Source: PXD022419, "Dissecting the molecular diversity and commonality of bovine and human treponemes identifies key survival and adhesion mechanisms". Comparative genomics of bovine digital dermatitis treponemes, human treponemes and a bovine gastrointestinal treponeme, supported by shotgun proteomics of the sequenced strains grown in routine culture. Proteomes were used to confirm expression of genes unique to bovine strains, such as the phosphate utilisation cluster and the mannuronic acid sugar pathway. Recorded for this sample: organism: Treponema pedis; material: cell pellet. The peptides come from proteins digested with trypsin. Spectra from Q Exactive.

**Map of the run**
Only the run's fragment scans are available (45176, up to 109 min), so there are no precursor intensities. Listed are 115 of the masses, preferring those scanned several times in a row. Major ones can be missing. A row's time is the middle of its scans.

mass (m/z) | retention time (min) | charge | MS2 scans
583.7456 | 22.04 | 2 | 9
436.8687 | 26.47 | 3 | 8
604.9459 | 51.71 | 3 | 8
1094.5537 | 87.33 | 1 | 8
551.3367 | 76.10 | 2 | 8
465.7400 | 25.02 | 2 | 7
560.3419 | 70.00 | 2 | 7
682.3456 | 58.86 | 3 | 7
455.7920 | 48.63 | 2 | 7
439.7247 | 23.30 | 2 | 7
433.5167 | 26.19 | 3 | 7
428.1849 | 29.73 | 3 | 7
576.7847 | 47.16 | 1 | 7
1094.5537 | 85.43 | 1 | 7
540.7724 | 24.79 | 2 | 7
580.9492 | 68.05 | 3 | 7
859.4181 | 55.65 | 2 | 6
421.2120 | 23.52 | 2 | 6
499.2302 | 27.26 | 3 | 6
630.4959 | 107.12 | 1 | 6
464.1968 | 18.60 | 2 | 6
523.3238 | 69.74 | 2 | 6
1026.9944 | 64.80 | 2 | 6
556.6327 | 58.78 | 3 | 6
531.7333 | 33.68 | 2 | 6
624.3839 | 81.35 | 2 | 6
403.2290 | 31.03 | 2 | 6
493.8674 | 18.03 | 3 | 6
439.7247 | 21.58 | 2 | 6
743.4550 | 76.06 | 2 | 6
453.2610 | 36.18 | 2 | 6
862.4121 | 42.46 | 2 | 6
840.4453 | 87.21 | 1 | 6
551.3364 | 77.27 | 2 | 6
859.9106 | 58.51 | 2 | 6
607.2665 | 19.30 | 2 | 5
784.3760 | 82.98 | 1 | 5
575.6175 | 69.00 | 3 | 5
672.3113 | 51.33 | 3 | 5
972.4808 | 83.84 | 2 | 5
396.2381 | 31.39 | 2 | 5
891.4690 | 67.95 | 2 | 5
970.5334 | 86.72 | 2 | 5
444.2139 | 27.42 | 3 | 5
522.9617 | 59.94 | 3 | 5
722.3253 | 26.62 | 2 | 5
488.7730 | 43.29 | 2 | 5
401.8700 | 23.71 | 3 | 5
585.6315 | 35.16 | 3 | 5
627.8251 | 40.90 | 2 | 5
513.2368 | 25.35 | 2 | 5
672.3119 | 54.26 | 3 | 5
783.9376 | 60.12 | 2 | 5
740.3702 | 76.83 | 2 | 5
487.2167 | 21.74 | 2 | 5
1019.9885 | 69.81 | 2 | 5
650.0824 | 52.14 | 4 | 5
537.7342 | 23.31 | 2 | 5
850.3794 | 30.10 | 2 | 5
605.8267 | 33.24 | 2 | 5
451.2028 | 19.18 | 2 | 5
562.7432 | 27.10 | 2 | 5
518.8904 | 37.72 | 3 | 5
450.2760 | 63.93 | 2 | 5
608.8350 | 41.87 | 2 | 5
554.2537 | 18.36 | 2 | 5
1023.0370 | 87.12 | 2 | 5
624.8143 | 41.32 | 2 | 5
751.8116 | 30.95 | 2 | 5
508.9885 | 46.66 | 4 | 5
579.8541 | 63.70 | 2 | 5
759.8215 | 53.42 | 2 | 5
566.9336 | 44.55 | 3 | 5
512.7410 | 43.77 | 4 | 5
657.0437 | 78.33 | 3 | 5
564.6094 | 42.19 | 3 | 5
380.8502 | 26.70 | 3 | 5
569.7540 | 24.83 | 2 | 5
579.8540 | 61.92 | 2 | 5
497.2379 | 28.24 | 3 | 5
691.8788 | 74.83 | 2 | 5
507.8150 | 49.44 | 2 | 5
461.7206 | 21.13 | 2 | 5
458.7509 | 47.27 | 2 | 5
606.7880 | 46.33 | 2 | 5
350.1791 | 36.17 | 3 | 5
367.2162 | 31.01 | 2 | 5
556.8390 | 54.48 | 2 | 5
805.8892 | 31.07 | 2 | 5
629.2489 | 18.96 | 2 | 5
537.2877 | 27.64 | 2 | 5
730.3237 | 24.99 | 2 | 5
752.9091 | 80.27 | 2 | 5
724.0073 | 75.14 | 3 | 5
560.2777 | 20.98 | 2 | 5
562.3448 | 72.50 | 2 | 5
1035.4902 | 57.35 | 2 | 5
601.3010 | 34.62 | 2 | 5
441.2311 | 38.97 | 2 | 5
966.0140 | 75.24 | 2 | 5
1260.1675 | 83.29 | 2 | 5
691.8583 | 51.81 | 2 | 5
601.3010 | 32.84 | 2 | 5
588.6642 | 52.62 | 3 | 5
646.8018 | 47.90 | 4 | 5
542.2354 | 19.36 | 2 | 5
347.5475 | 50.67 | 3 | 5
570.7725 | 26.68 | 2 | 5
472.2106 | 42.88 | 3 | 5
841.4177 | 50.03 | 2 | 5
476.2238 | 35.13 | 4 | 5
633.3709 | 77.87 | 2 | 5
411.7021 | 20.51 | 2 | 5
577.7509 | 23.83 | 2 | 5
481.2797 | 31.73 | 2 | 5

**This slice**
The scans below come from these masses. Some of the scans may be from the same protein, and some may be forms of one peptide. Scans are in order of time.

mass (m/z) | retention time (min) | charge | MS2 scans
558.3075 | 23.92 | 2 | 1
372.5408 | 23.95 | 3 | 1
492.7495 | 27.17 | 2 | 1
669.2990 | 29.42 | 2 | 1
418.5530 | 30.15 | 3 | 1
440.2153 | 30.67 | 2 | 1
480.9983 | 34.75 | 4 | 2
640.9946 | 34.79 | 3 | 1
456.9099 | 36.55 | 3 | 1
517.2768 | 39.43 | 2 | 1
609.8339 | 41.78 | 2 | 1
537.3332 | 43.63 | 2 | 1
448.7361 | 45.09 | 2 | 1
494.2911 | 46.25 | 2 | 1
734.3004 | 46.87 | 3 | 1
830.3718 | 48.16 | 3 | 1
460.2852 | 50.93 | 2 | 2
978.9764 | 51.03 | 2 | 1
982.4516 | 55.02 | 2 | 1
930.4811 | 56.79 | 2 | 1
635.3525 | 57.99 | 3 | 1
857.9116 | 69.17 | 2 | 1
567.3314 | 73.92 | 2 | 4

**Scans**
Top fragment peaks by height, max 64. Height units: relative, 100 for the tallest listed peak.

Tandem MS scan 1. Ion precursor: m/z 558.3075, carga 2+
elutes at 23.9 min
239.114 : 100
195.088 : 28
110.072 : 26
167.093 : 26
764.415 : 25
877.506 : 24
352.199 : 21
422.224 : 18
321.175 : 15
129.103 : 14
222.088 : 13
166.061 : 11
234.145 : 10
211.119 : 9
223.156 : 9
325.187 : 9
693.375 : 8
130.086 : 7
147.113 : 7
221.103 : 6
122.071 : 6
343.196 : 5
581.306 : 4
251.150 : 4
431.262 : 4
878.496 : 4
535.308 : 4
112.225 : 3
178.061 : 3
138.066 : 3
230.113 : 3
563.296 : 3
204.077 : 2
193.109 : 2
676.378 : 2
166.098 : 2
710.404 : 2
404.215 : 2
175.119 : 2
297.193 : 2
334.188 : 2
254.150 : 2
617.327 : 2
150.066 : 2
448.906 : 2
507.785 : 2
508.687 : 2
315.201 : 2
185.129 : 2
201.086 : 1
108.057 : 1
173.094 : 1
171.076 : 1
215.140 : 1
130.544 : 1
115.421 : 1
Labelled peaks:
| m/z | ion |
|---|---|
| 147.11 | y1 +K |
| 234.15 | y2 +S |
| 321.18 | y3 +S |
| 422.22 | y4 +T |
| 535.31 | y5 +I |
| 693.38 | y7 +GT |
| 764.42 | y8 +A |
| 877.51 | y9 +I |
| 507.79 | y10++ +H |
| 239.11 | b2 +TH |
| 352.20 | b3 +I |
| 581.31 | b6 +AGT |
| 129.10 | y1-H2O |
| 130.09 | y1-NH3 |
| 404.22 | y4-H2O |
| 221.10 | b2-H2O |
| 334.19 | b3-H2O |
| 563.30 | b6-H2O |
| 676.38 | b7-H2O |
| 211.12 | a2 |
| 185.13 | internal IA |
| 215.14 | internal TI |
| 223.16 | internal HI-CO |
| 230.11 | internal AGT |
| 251.15 | internal HI |
| 343.20 | internal IAGT |
| 110.07 | imm. H |
ID: THIAGTITSSK 0.99
Protein: Transcriptional regulator MntR (TPE_0797, S5ZYU5, Treponema pedis)

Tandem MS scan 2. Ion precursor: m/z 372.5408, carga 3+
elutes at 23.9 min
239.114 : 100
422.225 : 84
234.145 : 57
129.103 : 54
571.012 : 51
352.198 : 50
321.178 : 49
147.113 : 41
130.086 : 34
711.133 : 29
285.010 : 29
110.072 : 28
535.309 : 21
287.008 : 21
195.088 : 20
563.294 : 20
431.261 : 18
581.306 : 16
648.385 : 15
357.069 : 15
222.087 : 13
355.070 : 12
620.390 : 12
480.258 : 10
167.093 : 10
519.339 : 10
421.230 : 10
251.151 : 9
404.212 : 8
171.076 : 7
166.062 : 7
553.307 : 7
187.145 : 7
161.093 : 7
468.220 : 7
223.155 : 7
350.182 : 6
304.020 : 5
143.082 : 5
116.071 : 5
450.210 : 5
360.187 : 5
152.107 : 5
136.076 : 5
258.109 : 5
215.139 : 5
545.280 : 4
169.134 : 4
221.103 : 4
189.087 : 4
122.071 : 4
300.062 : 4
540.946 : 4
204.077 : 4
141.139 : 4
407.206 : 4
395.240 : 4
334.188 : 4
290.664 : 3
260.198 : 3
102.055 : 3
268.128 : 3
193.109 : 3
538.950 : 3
Same neutral mass as scan 1, in a different charge state and at about the same time. Shared peaks include scan 1's b2, b3, b6, y1, y2, y3, y4 and y5.
Labelled peaks:
| m/z | ion |
|---|---|
| 147.11 | y1 +K |
| 234.15 | y2 +S |
| 321.18 | y3 +S |
| 161.09 | y3++ |
| 422.23 | y4 +T |
| 535.31 | y5 +I |
| 239.11 | b2 +TH |
| 352.20 | b3 +I |
| 480.26 | b5 +AG |
| 581.31 | b6 +T |
| 129.10 | y1-H2O |
| 130.09 | y1-NH3 |
| 404.21 | y4-H2O |
| 221.10 | b2-H2O |
| 334.19 | b3-H2O |
| 563.29 | b6-H2O |
| 553.31 | a6 |
| 171.08 | internal TS-H2O |
| 187.15 | internal TI-CO |
| 189.09 | internal TS |
| 215.14 | internal TI |
| 223.16 | internal HI-CO |
| 251.15 | internal HI |
| 110.07 | imm. H |
ID: THIAGTITSSK 0.99
Protein: Transcriptional regulator MntR (TPE_0797, S5ZYU5, Treponema pedis)

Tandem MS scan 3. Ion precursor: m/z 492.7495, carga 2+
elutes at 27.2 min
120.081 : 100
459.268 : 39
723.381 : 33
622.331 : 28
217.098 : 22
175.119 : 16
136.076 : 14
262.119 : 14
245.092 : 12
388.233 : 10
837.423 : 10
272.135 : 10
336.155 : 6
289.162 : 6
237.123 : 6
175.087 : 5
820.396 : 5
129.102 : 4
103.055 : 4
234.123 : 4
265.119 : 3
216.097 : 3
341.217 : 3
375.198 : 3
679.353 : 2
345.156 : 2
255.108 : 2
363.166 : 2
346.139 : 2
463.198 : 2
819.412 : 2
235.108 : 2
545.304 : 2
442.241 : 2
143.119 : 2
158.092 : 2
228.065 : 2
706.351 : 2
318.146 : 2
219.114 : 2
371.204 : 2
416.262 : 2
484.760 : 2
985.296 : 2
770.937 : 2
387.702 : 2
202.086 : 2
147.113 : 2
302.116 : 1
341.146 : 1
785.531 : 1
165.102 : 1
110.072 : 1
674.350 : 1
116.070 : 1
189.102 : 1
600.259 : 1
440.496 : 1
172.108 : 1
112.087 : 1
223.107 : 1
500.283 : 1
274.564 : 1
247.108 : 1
Labelled peaks:
| m/z | ion |
|---|---|
| 175.12 | y1 +R |
| 289.16 | y2 +N |
| 388.23 | y3 +V |
| 459.27 | y4 +A |
| 622.33 | y5 +Y |
| 723.38 | y6 +T |
| 837.42 | y7 +N |
| 262.12 | b2 +FN |
| 363.17 | b3 +T |
| 158.09 | y1-NH3 |
| 272.14 | y2-NH3 |
| 371.20 | y3-NH3 |
| 442.24 | y4-NH3 |
| 706.35 | y6-NH3 |
| 819.41 | y7-H2O |
| 820.40 | y7-NH3 |
| 245.09 | b2-NH3 |
| 345.16 | b3-H2O |
| 346.14 | b3-NH3 |
| 234.12 | a2 |
| 216.10 | internal NT |
| 235.11 | internal YA |
| 237.12 | internal TY-CO |
| 247.11 | internal TY-H2O |
| 265.12 | internal TY |
| 318.15 | internal TYA-H2O |
| 336.16 | internal TYA |
| 112.09 | imm. R-NH3 |
| 120.08 | imm. F |
| 136.08 | imm. Y |
ID: FNTYAVNR 0.99
Protein: RNA polymerase sigma factor WhiG (fliA, S5ZYF3, Treponema pedis)

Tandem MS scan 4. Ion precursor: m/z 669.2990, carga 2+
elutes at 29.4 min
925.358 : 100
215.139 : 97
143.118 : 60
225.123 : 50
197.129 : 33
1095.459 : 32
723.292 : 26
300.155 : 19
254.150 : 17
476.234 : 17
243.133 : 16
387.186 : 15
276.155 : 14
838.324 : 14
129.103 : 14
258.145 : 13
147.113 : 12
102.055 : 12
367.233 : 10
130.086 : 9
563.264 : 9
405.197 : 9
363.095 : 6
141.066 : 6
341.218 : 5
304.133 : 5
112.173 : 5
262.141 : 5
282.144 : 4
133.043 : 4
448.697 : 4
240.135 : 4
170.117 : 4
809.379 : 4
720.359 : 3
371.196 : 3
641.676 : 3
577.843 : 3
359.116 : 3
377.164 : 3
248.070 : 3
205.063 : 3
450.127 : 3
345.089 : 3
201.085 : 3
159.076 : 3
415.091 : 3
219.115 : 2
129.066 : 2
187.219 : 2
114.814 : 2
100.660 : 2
Labelled peaks:
| m/z | ion |
|---|---|
| 147.11 | y1 +K |
| 276.16 | y2 +E |
| 405.20 | y3 +E |
| 476.23 | y4 +A |
| 563.26 | y5 +S |
| 723.29 | y6 +C[Carbamidomethyl] |
| 838.32 | y7 +D |
| 925.36 | y8 +S |
| 1095.46 | y10 +GI |
| 243.13 | b2 +EL |
| 300.16 | b3 +G |
| 129.10 | y1-H2O |
| 130.09 | y1-NH3 |
| 258.15 | y2-H2O |
| 387.19 | y3-H2O |
| 225.12 | b2-H2O |
| 282.14 | b3-H2O |
| 102.06 | a1 |
| 215.14 | a2 |
| 141.07 | internal SA-H2O |
| 159.08 | internal SA |
| 201.09 | internal AE |
| 248.07 | internal C[Carbamidomethyl]S |
| 345.09 | internal SDC[Carbamidomethyl]-H2O |
| 363.10 | internal SDC[Carbamidomethyl] |
| 450.13 | internal SDC[Carbamidomethyl]S |
| 133.04 | imm. C(cam) |
ID: ELGISDC[Carbamidomethyl]SAEEK 0.99
Protein: Transcriptional regulator MntR (TPE_0797, S5ZYU5, Treponema pedis)

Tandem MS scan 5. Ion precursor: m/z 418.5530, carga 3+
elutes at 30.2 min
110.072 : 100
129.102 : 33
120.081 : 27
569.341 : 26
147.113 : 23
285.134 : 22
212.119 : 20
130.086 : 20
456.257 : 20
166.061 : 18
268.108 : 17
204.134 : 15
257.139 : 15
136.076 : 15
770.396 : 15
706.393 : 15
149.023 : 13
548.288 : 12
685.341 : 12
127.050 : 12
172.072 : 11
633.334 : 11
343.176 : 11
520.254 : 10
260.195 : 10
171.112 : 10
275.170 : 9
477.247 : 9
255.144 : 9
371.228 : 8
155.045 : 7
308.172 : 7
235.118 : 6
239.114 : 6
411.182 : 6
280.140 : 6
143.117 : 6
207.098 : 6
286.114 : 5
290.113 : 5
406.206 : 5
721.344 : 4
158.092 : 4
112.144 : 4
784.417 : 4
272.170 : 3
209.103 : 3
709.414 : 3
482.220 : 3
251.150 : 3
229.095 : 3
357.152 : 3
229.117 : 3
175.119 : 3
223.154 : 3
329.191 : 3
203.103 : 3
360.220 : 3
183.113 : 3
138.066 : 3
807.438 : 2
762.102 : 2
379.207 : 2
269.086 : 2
Labelled peaks:
| m/z | ion |
|---|---|
| 147.11 | y1 +K |
| 204.13 | y2 +G |
| 275.17 | y3 +A |
| 406.21 | y4 +M |
| 477.25 | y5 +A |
| 548.29 | y6 +A |
| 685.34 | y7 +H |
| 343.18 | y7++ |
| 784.42 | y8 +V |
| 171.11 | b2 +LG |
| 129.10 | y1-H2O |
| 130.09 | y1-NH3 |
| 143.12 | a2 |
| 280.14 | internal HAA |
| 286.11 | internal GNN |
| 308.17 | internal AVH |
| 357.15 | internal GNNA |
| 379.21 | internal AVHA |
| 411.18 | internal HAAM |
| 110.07 | imm. H |
ID: LGNNAVHAAMAGK 0.99
Protein: ATP-dependent 6-phosphofructokinase (pfkA, A0AA87TGX3, Treponema medium)

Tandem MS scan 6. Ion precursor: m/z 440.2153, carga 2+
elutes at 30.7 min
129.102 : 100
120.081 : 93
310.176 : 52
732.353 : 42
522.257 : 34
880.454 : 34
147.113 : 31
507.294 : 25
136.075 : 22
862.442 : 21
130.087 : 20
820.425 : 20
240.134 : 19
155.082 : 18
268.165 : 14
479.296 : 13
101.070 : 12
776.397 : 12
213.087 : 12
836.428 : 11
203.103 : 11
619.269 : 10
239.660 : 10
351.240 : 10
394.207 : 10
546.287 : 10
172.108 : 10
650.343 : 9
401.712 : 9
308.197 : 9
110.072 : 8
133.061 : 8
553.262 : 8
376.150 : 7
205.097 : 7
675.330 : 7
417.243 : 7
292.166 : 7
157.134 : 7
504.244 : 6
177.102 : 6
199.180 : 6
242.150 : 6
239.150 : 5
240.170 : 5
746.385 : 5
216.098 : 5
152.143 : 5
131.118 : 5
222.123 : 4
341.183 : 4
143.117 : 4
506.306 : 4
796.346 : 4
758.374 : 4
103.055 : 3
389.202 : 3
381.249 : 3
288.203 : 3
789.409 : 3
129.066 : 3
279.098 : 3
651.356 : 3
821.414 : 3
Labelled peaks:
| m/z | ion |
|---|---|
| 288.20 | y2 +RL |
| 417.24 | y3 +E |
| 546.29 | y4 +E |
| 675.33 | y5 +E |
| 732.35 | y6 +G |
| 205.10 | b2 +FG |
| 177.10 | a2 |
| 120.08 | imm. F |
ID: FGEEERL 0.90
Protein: Lipoprotein releasing system, ATP-binding protein (lolD, S6A100, Treponema pedis)

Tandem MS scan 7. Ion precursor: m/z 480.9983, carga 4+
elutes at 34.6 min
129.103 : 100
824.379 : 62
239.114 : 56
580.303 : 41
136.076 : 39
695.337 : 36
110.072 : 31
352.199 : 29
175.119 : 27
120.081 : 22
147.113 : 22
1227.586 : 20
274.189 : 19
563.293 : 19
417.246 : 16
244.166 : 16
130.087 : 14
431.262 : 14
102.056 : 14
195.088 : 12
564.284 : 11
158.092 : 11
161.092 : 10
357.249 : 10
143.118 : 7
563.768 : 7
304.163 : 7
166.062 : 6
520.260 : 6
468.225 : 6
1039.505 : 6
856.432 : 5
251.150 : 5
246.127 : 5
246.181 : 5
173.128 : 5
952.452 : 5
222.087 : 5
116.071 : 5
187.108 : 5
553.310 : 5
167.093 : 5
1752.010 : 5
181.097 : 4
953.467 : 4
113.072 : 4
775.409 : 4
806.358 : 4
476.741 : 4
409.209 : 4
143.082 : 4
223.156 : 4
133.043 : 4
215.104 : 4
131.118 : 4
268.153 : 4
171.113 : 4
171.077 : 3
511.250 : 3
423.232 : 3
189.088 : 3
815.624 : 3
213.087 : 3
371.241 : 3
Compared with scan 2, this peptide measures about 805.36 Da heavier. Recurring here: that scan's b2 and b3. Shifted by that mass, divided by the ion's charge: scan 2's y2 to 1039.51 (y8 here), y3++ to 563.77 (y9++ here), y4 to 1227.59 (y10 here).
Labelled peaks:
| m/z | ion |
|---|---|
| 175.12 | y1 +R |
| 304.16 | y2 +E |
| 417.25 | y3 +L |
| 695.34 | y5 +DY |
| 824.38 | y6 +E |
| 476.74 | y7++ +K |
| 1039.51 | y8 +S |
| 520.26 | y8++ |
| 563.77 | y9++ +S |
| 1227.59 | y10 +T |
| 239.11 | b2 +TH |
| 352.20 | b3 +I |
| 423.23 | b4 +A |
| 158.09 | y1-NH3 |
| 468.23 | y7-NH3++ |
| 511.25 | y8-H2O++ |
| 563.29 | b6-H2O |
| 161.09 | internal TS-CO |
| 171.08 | internal TS-H2O |
| 189.09 | internal TS |
| 223.16 | internal HI-CO |
| 251.15 | internal HI |
| 102.06 | imm. E |
| 110.07 | imm. H |
| 136.08 | imm. Y |
ID: THIAGTITSSKEDYLER 0.99
Protein: Transcriptional regulator MntR (TPE_0797, S5ZYU5, Treponema pedis)

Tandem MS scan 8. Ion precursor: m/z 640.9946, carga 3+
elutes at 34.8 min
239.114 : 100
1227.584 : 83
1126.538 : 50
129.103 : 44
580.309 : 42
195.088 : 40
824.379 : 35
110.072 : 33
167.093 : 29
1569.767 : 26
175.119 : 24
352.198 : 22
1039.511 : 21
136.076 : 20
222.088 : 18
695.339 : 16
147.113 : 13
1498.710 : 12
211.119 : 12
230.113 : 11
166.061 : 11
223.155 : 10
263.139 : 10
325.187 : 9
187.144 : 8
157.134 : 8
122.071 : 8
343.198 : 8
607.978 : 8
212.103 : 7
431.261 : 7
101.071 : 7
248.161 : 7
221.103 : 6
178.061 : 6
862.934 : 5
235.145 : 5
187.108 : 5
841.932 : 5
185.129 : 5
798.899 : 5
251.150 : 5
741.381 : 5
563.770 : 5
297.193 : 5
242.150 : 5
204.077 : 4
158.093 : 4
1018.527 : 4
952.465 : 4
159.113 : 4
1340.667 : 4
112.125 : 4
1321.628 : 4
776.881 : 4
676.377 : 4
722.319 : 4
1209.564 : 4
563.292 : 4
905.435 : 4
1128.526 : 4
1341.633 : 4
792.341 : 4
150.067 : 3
Same neutral mass as scan 7, in a different charge state and at about the same time. The peaks in common include scan 7's b2, b3, y1, y5, y6, y8, y9++ and y10.
Labelled peaks:
| m/z | ion |
|---|---|
| 175.12 | y1 +R |
| 580.31 | y4 +YLE |
| 695.34 | y5 +D |
| 824.38 | y6 +E |
| 952.47 | y7 +K |
| 1039.51 | y8 +S |
| 1126.54 | y9 +S |
| 563.77 | y9++ |
| 1227.58 | y10 +T |
| 1340.67 | y11 +I |
| 1569.77 | y14 +AGT |
| 841.93 | y15++ +I |
| 239.11 | b2 +TH |
| 352.20 | b3 +I |
| 158.09 | y1-NH3 |
| 1209.56 | y10-H2O |
| 776.88 | y14-NH3++ |
| 221.10 | b2-H2O |
| 563.29 | b6-H2O |
| 676.38 | b7-H2O |
| 211.12 | a2 |
| 157.13 | internal IA-CO |
| 185.13 | internal IA |
| 212.10 | internal AGT-H2O |
| 223.16 | internal HI-CO |
| 230.11 | internal AGT |
| 242.15 | internal IAG |
| 251.15 | internal HI |
| 343.20 | internal IAGT |
| 110.07 | imm. H |
| 136.08 | imm. Y |
ID: THIAGTITSSKEDYLER 0.99
Protein: Transcriptional regulator MntR (TPE_0797, S5ZYU5, Treponema pedis)

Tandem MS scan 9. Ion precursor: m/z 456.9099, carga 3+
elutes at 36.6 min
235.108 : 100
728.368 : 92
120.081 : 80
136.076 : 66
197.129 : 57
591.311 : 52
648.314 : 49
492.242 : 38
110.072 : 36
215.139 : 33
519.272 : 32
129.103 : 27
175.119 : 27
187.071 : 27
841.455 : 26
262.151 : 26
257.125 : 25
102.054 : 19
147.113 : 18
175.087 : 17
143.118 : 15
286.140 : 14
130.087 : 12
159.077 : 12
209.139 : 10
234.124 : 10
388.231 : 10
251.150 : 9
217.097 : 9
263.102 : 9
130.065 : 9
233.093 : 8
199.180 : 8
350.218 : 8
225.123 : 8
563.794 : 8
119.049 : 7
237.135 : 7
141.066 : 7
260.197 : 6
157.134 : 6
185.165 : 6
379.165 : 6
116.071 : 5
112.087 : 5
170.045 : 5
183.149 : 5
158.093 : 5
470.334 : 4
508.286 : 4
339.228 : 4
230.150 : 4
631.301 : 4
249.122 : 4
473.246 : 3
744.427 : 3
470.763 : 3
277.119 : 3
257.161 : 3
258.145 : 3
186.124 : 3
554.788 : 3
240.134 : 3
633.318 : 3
Labelled peaks:
| m/z | ion |
|---|---|
| 175.12 | y1 +R |
| 262.15 | y2 +S |
| 492.24 | y4 +TE |
| 591.31 | y5 +V |
| 728.37 | y6 +H |
| 841.46 | y7 +L |
| 470.76 | y8++ +V |
| 563.79 | y10++ +GE |
| 158.09 | y1-NH3 |
| 554.79 | y10-H2O++ |
| 225.12 | b2-H2O |
| 102.05 | a1 |
| 215.14 | a2 |
| 286.14 | internal GEV |
| 350.22 | internal VLH |
| 110.07 | imm. H |
| 112.09 | imm. R-NH3 |
ID: EIGEVLHVTESR 0.99
Protein: RNA polymerase sigma factor WhiG (fliA, S5ZYF3, Treponema pedis)

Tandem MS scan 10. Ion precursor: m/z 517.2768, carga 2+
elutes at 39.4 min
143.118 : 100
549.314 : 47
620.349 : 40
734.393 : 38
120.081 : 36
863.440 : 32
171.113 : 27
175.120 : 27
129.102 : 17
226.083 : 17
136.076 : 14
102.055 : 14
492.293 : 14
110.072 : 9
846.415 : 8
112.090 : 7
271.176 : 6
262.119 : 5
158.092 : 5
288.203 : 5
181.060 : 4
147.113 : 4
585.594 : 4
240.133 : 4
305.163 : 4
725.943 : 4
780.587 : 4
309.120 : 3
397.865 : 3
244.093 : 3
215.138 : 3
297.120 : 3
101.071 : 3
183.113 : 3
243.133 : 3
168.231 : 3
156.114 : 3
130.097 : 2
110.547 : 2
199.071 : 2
Labelled peaks:
| m/z | ion |
|---|---|
| 175.12 | y1 +R |
| 288.20 | y2 +I |
| 492.29 | y4 +GF |
| 549.31 | y5 +G |
| 620.35 | y6 +A |
| 734.39 | y7 +N |
| 863.44 | y8 +E |
| 171.11 | b2 +GL |
| 158.09 | y1-NH3 |
| 271.18 | y2-NH3 |
| 846.42 | y8-NH3 |
| 143.12 | a2 |
| 215.14 | internal LE-CO |
| 226.08 | internal EN-H2O |
| 243.13 | internal LE |
| 244.09 | internal EN |
| 262.12 | internal GGF |
| 102.06 | imm. E |
| 120.08 | imm. F |
ID: GLENAGGFIR 0.99
Protein: Ribosome-binding factor A (rbfA, S5ZQJ4, Treponema pedis)

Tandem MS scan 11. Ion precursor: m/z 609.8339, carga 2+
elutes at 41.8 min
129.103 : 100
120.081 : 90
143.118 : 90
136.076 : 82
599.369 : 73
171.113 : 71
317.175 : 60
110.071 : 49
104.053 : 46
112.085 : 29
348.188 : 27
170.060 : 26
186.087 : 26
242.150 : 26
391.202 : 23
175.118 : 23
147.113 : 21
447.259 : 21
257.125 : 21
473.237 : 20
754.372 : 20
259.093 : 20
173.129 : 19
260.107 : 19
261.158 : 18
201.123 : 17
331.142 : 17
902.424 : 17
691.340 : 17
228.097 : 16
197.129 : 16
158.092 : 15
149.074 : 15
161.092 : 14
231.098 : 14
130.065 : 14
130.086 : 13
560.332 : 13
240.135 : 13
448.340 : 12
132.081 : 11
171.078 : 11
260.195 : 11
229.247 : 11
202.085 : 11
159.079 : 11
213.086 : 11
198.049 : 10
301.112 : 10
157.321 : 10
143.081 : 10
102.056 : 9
Labelled peaks:
| m/z | ion |
|---|---|
| 147.11 | y1 +K |
| 261.16 | y2 +N |
| 348.19 | y3 +S |
| 447.26 | y4 +V |
| 560.33 | y5 +I |
| 259.09 | b2 +EE |
| 129.10 | y1-H2O |
| 130.09 | y1-NH3 |
| 102.06 | a1 |
| 231.10 | a2 |
ID: EEISSLIVSNK 0.90
Protein: Ribosome-binding factor A (rbfA, S5ZQJ4, Treponema pedis)

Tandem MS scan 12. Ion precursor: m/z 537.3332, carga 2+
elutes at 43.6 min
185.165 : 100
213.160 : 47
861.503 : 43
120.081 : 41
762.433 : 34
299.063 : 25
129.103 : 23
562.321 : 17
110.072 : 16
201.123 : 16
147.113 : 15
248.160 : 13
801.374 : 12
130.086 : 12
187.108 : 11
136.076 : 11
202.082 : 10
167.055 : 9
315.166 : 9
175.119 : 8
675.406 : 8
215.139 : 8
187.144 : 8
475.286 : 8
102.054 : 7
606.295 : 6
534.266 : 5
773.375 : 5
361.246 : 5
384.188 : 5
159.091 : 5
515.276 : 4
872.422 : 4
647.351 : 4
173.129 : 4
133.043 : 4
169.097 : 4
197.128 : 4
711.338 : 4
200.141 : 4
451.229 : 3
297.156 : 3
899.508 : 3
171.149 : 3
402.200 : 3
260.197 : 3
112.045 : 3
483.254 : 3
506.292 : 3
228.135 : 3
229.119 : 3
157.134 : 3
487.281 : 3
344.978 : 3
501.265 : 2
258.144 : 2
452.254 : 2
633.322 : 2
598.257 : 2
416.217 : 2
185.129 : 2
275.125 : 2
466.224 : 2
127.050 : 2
Labelled peaks:
| m/z | ion |
|---|---|
| 147.11 | y1 +K |
| 248.16 | y2 +T |
| 361.25 | y3 +L |
| 475.29 | y4 +N |
| 562.32 | y5 +S |
| 675.41 | y6 +I |
| 762.43 | y7 +S |
| 861.50 | y8 +V |
| 213.16 | b2 +IV |
| 129.10 | y1-H2O |
| 130.09 | y1-NH3 |
| 185.17 | a2 |
| 169.10 | internal VS-H2O |
| 173.13 | internal SI-CO |
| 187.11 | internal VS |
| 187.14 | internal LT-CO |
| 197.13 | internal LT-H2O |
| 200.14 | internal NL-CO |
| 201.12 | internal SI |
| 202.08 | internal SN |
| 215.14 | internal LT |
| 228.14 | internal NL |
| 297.16 | internal ISN-H2O |
| 315.17 | internal ISN |
| 402.20 | internal SISN |
| 416.22 | internal SNLT |
ID: IVVSISNLTK 0.99
Protein: Lipoprotein releasing system, ATP-binding protein (lolD, S6A100, Treponema pedis)

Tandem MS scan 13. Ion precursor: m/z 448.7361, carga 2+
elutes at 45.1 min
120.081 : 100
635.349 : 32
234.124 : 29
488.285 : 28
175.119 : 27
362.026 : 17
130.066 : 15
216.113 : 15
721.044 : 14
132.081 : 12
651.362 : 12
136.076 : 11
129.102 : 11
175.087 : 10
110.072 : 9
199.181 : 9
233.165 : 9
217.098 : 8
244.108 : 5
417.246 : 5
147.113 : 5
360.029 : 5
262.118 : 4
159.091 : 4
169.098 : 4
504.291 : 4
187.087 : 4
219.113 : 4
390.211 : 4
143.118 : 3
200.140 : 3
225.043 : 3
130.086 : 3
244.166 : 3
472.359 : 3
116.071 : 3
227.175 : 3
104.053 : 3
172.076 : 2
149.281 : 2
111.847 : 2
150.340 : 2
Labelled peaks:
| m/z | ion |
|---|---|
| 175.12 | y1 +R |
| 417.25 | y3 +LE |
| 488.29 | y4 +A |
| 635.35 | y5 +F |
| 262.12 | b2 +NF |
| 244.11 | b2-H2O |
| 234.12 | a2 |
| 219.11 | internal FA |
| 120.08 | imm. F |
ID: NFFALER 0.90
Protein: Uncharacterized protein (TPE_2726, S6A299, Treponema pedis)

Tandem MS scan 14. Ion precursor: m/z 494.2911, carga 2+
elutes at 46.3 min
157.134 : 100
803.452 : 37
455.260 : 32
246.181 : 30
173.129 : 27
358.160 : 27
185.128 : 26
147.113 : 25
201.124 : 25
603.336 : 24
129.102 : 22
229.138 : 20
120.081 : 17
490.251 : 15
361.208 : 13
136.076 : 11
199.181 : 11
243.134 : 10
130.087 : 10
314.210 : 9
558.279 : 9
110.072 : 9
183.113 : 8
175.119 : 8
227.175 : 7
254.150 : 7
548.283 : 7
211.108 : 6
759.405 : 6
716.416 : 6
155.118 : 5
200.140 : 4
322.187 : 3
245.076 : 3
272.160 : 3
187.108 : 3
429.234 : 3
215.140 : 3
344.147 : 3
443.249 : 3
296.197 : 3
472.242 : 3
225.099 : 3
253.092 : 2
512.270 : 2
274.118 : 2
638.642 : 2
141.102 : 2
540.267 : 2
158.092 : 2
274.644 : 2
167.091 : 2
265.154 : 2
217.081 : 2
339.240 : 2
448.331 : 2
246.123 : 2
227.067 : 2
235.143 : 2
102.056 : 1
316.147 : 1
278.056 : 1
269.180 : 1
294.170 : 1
Labelled peaks:
| m/z | ion |
|---|---|
| 147.11 | y1 +K |
| 246.18 | y2 +V |
| 361.21 | y3 +D |
| 490.25 | y4 +E |
| 603.34 | y5 +L |
| 716.42 | y6 +L |
| 803.45 | y7 +S |
| 185.13 | b2 +AL |
| 272.16 | b3 +S |
| 129.10 | y1-H2O |
| 130.09 | y1-NH3 |
| 472.24 | y4-H2O |
| 254.15 | b3-H2O |
| 157.13 | a2 |
| 173.13 | internal LS-CO |
| 183.11 | internal LS-H2O |
| 199.18 | internal LL-CO |
| 201.12 | internal LS |
| 215.14 | internal LE-CO |
| 217.08 | internal ED-CO |
| 227.07 | internal ED-H2O |
| 227.18 | internal LL |
| 243.13 | internal LE |
| 245.08 | internal ED |
| 296.20 | internal LSL-H2O |
| 314.21 | internal LSL |
| 344.15 | internal EDV |
| 358.16 | internal LED |
| 443.25 | internal SLLE |
| 102.06 | imm. E |
ID: ALSLLEDVK 0.99
Protein: Lipoprotein releasing system, ATP-binding protein (lolD, S6A100, Treponema pedis)

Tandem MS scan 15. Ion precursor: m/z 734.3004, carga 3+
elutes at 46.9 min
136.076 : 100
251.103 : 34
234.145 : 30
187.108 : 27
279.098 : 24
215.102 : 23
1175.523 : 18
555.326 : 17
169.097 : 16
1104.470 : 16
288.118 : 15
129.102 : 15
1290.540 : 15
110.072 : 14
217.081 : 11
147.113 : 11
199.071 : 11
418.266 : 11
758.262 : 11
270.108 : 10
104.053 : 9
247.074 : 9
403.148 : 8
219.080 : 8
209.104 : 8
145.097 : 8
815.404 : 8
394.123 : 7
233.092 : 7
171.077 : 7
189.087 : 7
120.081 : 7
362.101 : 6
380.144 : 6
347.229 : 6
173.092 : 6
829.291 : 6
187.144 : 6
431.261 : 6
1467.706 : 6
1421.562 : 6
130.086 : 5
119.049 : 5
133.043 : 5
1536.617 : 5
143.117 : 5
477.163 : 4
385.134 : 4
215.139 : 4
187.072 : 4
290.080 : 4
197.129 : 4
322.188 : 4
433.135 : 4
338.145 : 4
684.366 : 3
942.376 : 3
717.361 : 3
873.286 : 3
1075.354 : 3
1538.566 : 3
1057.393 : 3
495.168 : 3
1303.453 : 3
Labelled peaks:
| m/z | ion |
|---|---|
| 147.11 | y1 +K |
| 234.15 | y2 +S |
| 347.23 | y3 +I |
| 418.27 | y4 +A |
| 555.33 | y5 +H |
| 684.37 | y6 +E |
| 815.40 | y7 +M |
| 1104.47 | y9 +C[Carbamidomethyl]E |
| 1175.52 | y10 +A |
| 1290.54 | y11 +D |
| 1536.62 | y13 +DM |
| 215.10 | b2 +VD |
| 129.10 | y1-H2O |
| 130.09 | y1-NH3 |
| 187.11 | a2 |
| 145.10 | internal TA-CO |
| 173.09 | internal TA |
| 187.07 | internal AD |
| 189.09 | internal DT-CO |
| 199.07 | internal DT-H2O |
| 209.10 | internal HA |
| 217.08 | internal DT |
| 219.08 | internal DM-CO |
| 247.07 | internal DM |
| 251.10 | internal DY-CO |
| 270.11 | internal DTA-H2O |
| 279.10 | internal DY |
| 288.12 | internal DTA |
| 290.08 | internal C[Carbamidomethyl]E |
| 322.19 | internal HAI |
| 338.15 | internal EHA |
| 362.10 | internal DMD |
| 380.14 | internal YDT |
| 394.12 | internal DYD |
| 403.15 | internal DTAD |
| 104.05 | imm. M |
| 110.07 | imm. H |
| 133.04 | imm. C(cam) |
| 136.08 | imm. Y |
ID: VDYDTADMDAC[Carbamidomethyl]EMEHAISK 0.99
Protein: Transcriptional regulator MntR (TPE_0797, S5ZYU5, Treponema pedis)

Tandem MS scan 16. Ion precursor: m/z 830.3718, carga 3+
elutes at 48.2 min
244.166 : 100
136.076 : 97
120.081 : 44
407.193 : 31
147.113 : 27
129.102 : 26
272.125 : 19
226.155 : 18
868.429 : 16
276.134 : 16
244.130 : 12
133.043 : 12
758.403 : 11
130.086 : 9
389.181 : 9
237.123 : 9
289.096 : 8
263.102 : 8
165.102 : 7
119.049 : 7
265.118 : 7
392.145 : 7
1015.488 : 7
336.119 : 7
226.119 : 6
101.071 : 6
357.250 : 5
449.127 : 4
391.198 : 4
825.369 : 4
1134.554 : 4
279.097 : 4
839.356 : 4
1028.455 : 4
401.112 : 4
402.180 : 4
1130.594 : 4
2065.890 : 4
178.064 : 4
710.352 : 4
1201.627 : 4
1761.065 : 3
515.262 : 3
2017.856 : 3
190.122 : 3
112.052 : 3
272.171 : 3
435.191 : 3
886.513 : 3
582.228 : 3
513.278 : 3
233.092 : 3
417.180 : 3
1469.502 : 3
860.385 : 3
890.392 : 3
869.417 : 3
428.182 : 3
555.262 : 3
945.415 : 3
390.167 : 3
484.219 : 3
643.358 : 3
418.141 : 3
Labelled peaks: -
ID: no peptide assigned

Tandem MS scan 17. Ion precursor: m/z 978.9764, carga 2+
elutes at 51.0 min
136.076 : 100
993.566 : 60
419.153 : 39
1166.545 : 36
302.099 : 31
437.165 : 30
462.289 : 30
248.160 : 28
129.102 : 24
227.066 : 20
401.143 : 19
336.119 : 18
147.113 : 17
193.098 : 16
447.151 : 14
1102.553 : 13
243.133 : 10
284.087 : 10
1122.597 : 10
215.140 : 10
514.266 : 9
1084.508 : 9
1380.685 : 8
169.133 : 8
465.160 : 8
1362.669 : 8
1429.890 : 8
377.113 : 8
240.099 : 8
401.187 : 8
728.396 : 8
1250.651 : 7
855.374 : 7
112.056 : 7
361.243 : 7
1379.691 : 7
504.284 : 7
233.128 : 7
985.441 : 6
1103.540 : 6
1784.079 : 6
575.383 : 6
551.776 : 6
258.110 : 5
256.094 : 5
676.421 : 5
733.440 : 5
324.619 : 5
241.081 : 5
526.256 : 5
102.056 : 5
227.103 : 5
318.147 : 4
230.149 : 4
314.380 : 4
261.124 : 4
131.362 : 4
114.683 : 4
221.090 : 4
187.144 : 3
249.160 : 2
Labelled peaks:
| m/z | ion |
|---|---|
| 147.11 | y1 +K |
| 248.16 | y2 +T |
| 361.24 | y3 +L |
| 462.29 | y4 +T |
| 575.38 | y5 +I |
| 676.42 | y6 +T |
| 733.44 | y7 +G |
| 993.57 | y9 +PY |
| 1122.60 | y10 +E |
| 1250.65 | y11 +Q |
| 1379.69 | y12 +E |
| 302.10 | b3 +EDG |
| 465.16 | b4 +Y |
| 129.10 | y1-H2O |
| 230.15 | y2-H2O |
| 1362.67 | y12-NH3 |
| 227.07 | b2-H2O |
| 284.09 | b3-H2O |
| 447.15 | b4-H2O |
| 102.06 | a1 |
| 437.17 | a4 |
| 187.14 | internal TI-CO |
| 193.10 | internal GY-CO |
| 215.14 | internal TI |
| 221.09 | internal GY |
| 227.10 | internal EP |
| 233.13 | internal PY-CO |
| 240.10 | internal EQ-H2O |
| 243.13 | internal IE |
| 258.11 | internal EQ |
| 261.12 | internal PY |
| 336.12 | internal DGY |
| 136.08 | imm. Y |
| 1380.69 | y12 isotope |
ID: EDGYIEQEPYGTITLTK 0.99
Protein: Transcriptional regulator MntR (TPE_0797, S5ZYU5, Treponema pedis)

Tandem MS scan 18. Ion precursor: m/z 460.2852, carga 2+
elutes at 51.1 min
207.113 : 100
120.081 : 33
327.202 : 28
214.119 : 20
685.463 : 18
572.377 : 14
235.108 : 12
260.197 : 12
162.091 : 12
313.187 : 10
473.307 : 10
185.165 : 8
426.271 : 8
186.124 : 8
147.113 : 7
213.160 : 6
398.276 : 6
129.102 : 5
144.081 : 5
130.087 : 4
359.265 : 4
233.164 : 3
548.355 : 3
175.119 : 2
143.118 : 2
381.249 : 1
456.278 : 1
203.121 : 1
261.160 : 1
Labelled peaks:
| m/z | ion |
|---|---|
| 147.11 | y1 +K |
| 260.20 | y2 +L |
| 359.27 | y3 +V |
| 473.31 | y4 +N |
| 572.38 | y5 +V |
| 685.46 | y6 +L |
| 235.11 | b2 +SF |
| 129.10 | y1-H2O |
| 130.09 | y1-NH3 |
| 456.28 | y4-NH3 |
| 207.11 | a2 |
| 185.17 | internal LV-CO |
| 186.12 | internal VN-CO |
| 213.16 | internal LV |
| 214.12 | internal VN |
| 233.16 | internal FL-CO |
| 261.16 | internal FL |
| 313.19 | internal VNV |
| 327.20 | internal LVN |
| 426.27 | internal LVNV |
| 120.08 | imm. F |
ID: SFLVNVLK 0.99
Protein: Transcriptional regulator MntR (TPE_0797, S5ZYU5, Treponema pedis)

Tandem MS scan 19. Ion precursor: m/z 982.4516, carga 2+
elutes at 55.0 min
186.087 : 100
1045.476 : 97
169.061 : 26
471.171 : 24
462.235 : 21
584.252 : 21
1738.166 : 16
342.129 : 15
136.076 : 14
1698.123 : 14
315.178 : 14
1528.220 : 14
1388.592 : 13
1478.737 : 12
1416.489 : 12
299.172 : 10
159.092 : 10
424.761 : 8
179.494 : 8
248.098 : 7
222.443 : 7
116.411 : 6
Labelled peaks:
| m/z | ion |
|---|---|
| 462.24 | y3 +WEK |
| 1045.48 | y8 |
| 186.09 | b2 +AN |
| 299.17 | b3 +I |
| 169.06 | b2-NH3 |
| 342.13 | internal PED |
| 471.17 | internal PEDE |
| 136.08 | imm. Y |
| 159.09 | imm. W |
ID: ANINYDDIPEDELWEK 0.90
Protein: RNA polymerase sigma factor WhiG (fliA, S5ZYF3, Treponema pedis)

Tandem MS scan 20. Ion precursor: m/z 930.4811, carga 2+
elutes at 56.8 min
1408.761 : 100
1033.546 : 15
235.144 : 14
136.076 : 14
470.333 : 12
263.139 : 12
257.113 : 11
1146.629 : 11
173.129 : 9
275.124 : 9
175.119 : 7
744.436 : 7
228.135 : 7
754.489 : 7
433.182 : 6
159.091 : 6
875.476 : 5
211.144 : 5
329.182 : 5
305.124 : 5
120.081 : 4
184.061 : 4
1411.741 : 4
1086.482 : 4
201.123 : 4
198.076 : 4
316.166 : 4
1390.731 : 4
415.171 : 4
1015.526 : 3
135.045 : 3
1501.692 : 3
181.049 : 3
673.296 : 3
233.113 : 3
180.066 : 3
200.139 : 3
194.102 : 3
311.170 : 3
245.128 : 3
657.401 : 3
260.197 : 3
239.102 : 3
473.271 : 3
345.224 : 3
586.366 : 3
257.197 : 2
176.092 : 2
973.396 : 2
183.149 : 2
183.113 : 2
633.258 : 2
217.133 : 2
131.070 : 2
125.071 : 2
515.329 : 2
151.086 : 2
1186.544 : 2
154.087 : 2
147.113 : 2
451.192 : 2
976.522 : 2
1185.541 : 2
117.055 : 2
Labelled peaks: -
ID: not identified

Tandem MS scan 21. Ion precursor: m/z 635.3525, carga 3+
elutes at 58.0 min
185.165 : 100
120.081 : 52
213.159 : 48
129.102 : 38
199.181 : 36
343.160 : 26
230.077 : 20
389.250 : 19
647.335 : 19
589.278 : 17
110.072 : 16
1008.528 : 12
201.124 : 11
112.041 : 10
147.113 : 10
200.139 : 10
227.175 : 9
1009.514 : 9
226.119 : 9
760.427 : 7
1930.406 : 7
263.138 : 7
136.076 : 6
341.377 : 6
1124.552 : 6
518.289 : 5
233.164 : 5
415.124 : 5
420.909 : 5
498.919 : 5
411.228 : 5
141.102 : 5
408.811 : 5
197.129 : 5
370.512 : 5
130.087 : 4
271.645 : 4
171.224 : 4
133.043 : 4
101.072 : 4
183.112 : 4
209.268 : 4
Labelled peaks:
| m/z | ion |
|---|---|
| 147.11 | y1 +K |
| 389.25 | y3 +NK |
| 518.29 | y4 +E |
| 647.34 | y5 +E |
| 1008.53 | y8 +FTI |
| 213.16 | b2 +LV |
| 129.10 | y1-H2O |
| 130.09 | y1-NH3 |
| 185.17 | a2 |
| 199.18 | internal IL-CO |
| 227.18 | internal IL |
| 230.08 | internal DN |
| 343.16 | internal LDN |
| 120.08 | imm. F |
ID: LVILDNLDFTIEENKK 0.90
Protein: Lipoprotein releasing system, ATP-binding protein (lolD, S6A100, Treponema pedis)

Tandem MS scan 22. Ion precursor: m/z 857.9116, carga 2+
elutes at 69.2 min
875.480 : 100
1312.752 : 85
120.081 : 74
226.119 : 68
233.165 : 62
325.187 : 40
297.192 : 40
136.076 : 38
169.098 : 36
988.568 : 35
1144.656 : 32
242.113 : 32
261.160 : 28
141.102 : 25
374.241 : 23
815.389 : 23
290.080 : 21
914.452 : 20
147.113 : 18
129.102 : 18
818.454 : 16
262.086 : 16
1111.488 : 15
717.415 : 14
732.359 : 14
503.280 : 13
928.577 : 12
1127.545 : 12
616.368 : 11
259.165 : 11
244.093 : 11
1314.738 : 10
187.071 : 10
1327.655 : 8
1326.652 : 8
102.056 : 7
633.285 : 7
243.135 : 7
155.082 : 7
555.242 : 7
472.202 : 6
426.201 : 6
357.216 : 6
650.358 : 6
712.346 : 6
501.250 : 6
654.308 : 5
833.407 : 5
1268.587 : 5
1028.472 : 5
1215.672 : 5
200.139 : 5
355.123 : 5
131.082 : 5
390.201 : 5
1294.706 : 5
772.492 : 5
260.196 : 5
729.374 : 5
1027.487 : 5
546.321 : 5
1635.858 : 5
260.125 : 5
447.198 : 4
Labelled peaks:
| m/z | ion |
|---|---|
| 650.36 | y5 |
| 1027.49 | y8 +DFD |
| 1326.65 | y11 +SLV |
| 290.08 | b2 +C[Carbamidomethyl]E |
| 262.09 | a2 |
| 102.06 | imm. E |
| 120.08 | imm. F |
| 1327.66 | y11 isotope |
ID: C[Carbamidomethyl]EVSLVDFDLFNTR 0.60
Protein: TIGR03545 family protein (TPE_2095, S6A8X1, Treponema pedis), if the peptide is right
Likely co-fragmented peptide: FLEGGEVTVSATAPAGVIGTTLENLK, charge 3, m/z 858.80; its peaks: y1 147.11, y2 260.20, b2 261.16, y3 374.24, b3 390.20, y4 503.28, y5 616.37, b6 633.29, y6 717.42, b7 732.36, b8 833.41, y8 875.48, y9 988.57, y11 1144.66, y13 1312.75

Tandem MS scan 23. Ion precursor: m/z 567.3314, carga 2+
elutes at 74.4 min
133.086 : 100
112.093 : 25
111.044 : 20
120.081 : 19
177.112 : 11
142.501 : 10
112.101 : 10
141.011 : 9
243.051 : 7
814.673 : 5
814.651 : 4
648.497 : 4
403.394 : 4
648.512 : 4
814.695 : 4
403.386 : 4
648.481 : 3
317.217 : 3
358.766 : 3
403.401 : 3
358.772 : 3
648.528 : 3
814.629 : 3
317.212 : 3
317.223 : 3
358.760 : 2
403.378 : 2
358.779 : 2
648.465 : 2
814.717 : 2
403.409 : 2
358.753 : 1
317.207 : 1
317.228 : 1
Labelled peaks: -
ID: unassigned

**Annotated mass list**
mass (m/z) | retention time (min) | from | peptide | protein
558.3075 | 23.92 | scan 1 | THIAGTITSSK | Transcriptional regulator MntR (S5ZYU5)
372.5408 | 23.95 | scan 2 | THIAGTITSSK | Transcriptional regulator MntR (S5ZYU5)
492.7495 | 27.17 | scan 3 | FNTYAVNR | fliA
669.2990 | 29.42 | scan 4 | ELGISDC[Carbamidomethyl]SAEEK | Transcriptional regulator MntR (S5ZYU5)
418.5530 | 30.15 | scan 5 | LGNNAVHAAMAGK | pfkA
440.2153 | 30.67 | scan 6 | FGEEERL | lolD
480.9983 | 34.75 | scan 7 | THIAGTITSSKEDYLER | Transcriptional regulator MntR (S5ZYU5)
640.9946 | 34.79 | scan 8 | THIAGTITSSKEDYLER | Transcriptional regulator MntR (S5ZYU5)
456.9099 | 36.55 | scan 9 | EIGEVLHVTESR | fliA
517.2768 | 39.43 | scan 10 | GLENAGGFIR | rbfA
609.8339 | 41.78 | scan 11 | EEISSLIVSNK | rbfA
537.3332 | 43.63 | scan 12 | IVVSISNLTK | lolD
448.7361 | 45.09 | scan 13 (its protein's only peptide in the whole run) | NFFALER | Uncharacterized protein (S6A299) (rests on one peptide)
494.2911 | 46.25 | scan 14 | ALSLLEDVK | lolD
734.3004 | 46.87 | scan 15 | VDYDTADMDAC[Carbamidomethyl]EMEHAISK | Transcriptional regulator MntR (S5ZYU5)
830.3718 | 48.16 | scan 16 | unknown | -
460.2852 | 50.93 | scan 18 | SFLVNVLK | Transcriptional regulator MntR (S5ZYU5)
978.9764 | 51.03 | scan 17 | EDGYIEQEPYGTITLTK | Transcriptional regulator MntR (S5ZYU5)
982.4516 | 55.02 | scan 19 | ANINYDDIPEDELWEK | fliA
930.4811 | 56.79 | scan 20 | unknown | -
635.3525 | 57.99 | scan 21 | LVILDNLDFTIEENKK | lolD
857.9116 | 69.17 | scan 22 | C[Carbamidomethyl]EVSLVDFDLFNTR (uncertain) | TIGR03545 family protein (S6A8X1), if the peptide is right
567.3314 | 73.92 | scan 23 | probably an ethoxylated polymer, one of a series 44.026 Da apart in neutral mass | -

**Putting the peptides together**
- Scans 1, 2, 4, 7, 8, 15, 17 and 18: 6 peptides of Transcriptional regulator MntR (TPE_0797, S5ZYU5, Treponema pedis). These scans cover residues 5-21, 59-75, 93-119 and 131-142 of its 142 residues.
- Scans 3, 9 and 19: 3 peptides of RNA polymerase sigma factor WhiG (fliA, S5ZYF3, Treponema pedis). These scans cover residues 2-17, 81-88 and 227-238 of its 262 residues.
- Scans 6, 12, 14 and 21: 4 peptides of Lipoprotein releasing system, ATP-binding protein (lolD, S6A100, Treponema pedis). These scans cover residues 4-13, 22-37, 133-141 and 235-241 of its 241 residues.
- Scans 10 and 11: 2 peptides of Ribosome-binding factor A (rbfA, S5ZQJ4, Treponema pedis). These scans cover residues 15-25 and 68-77 of its 126 residues.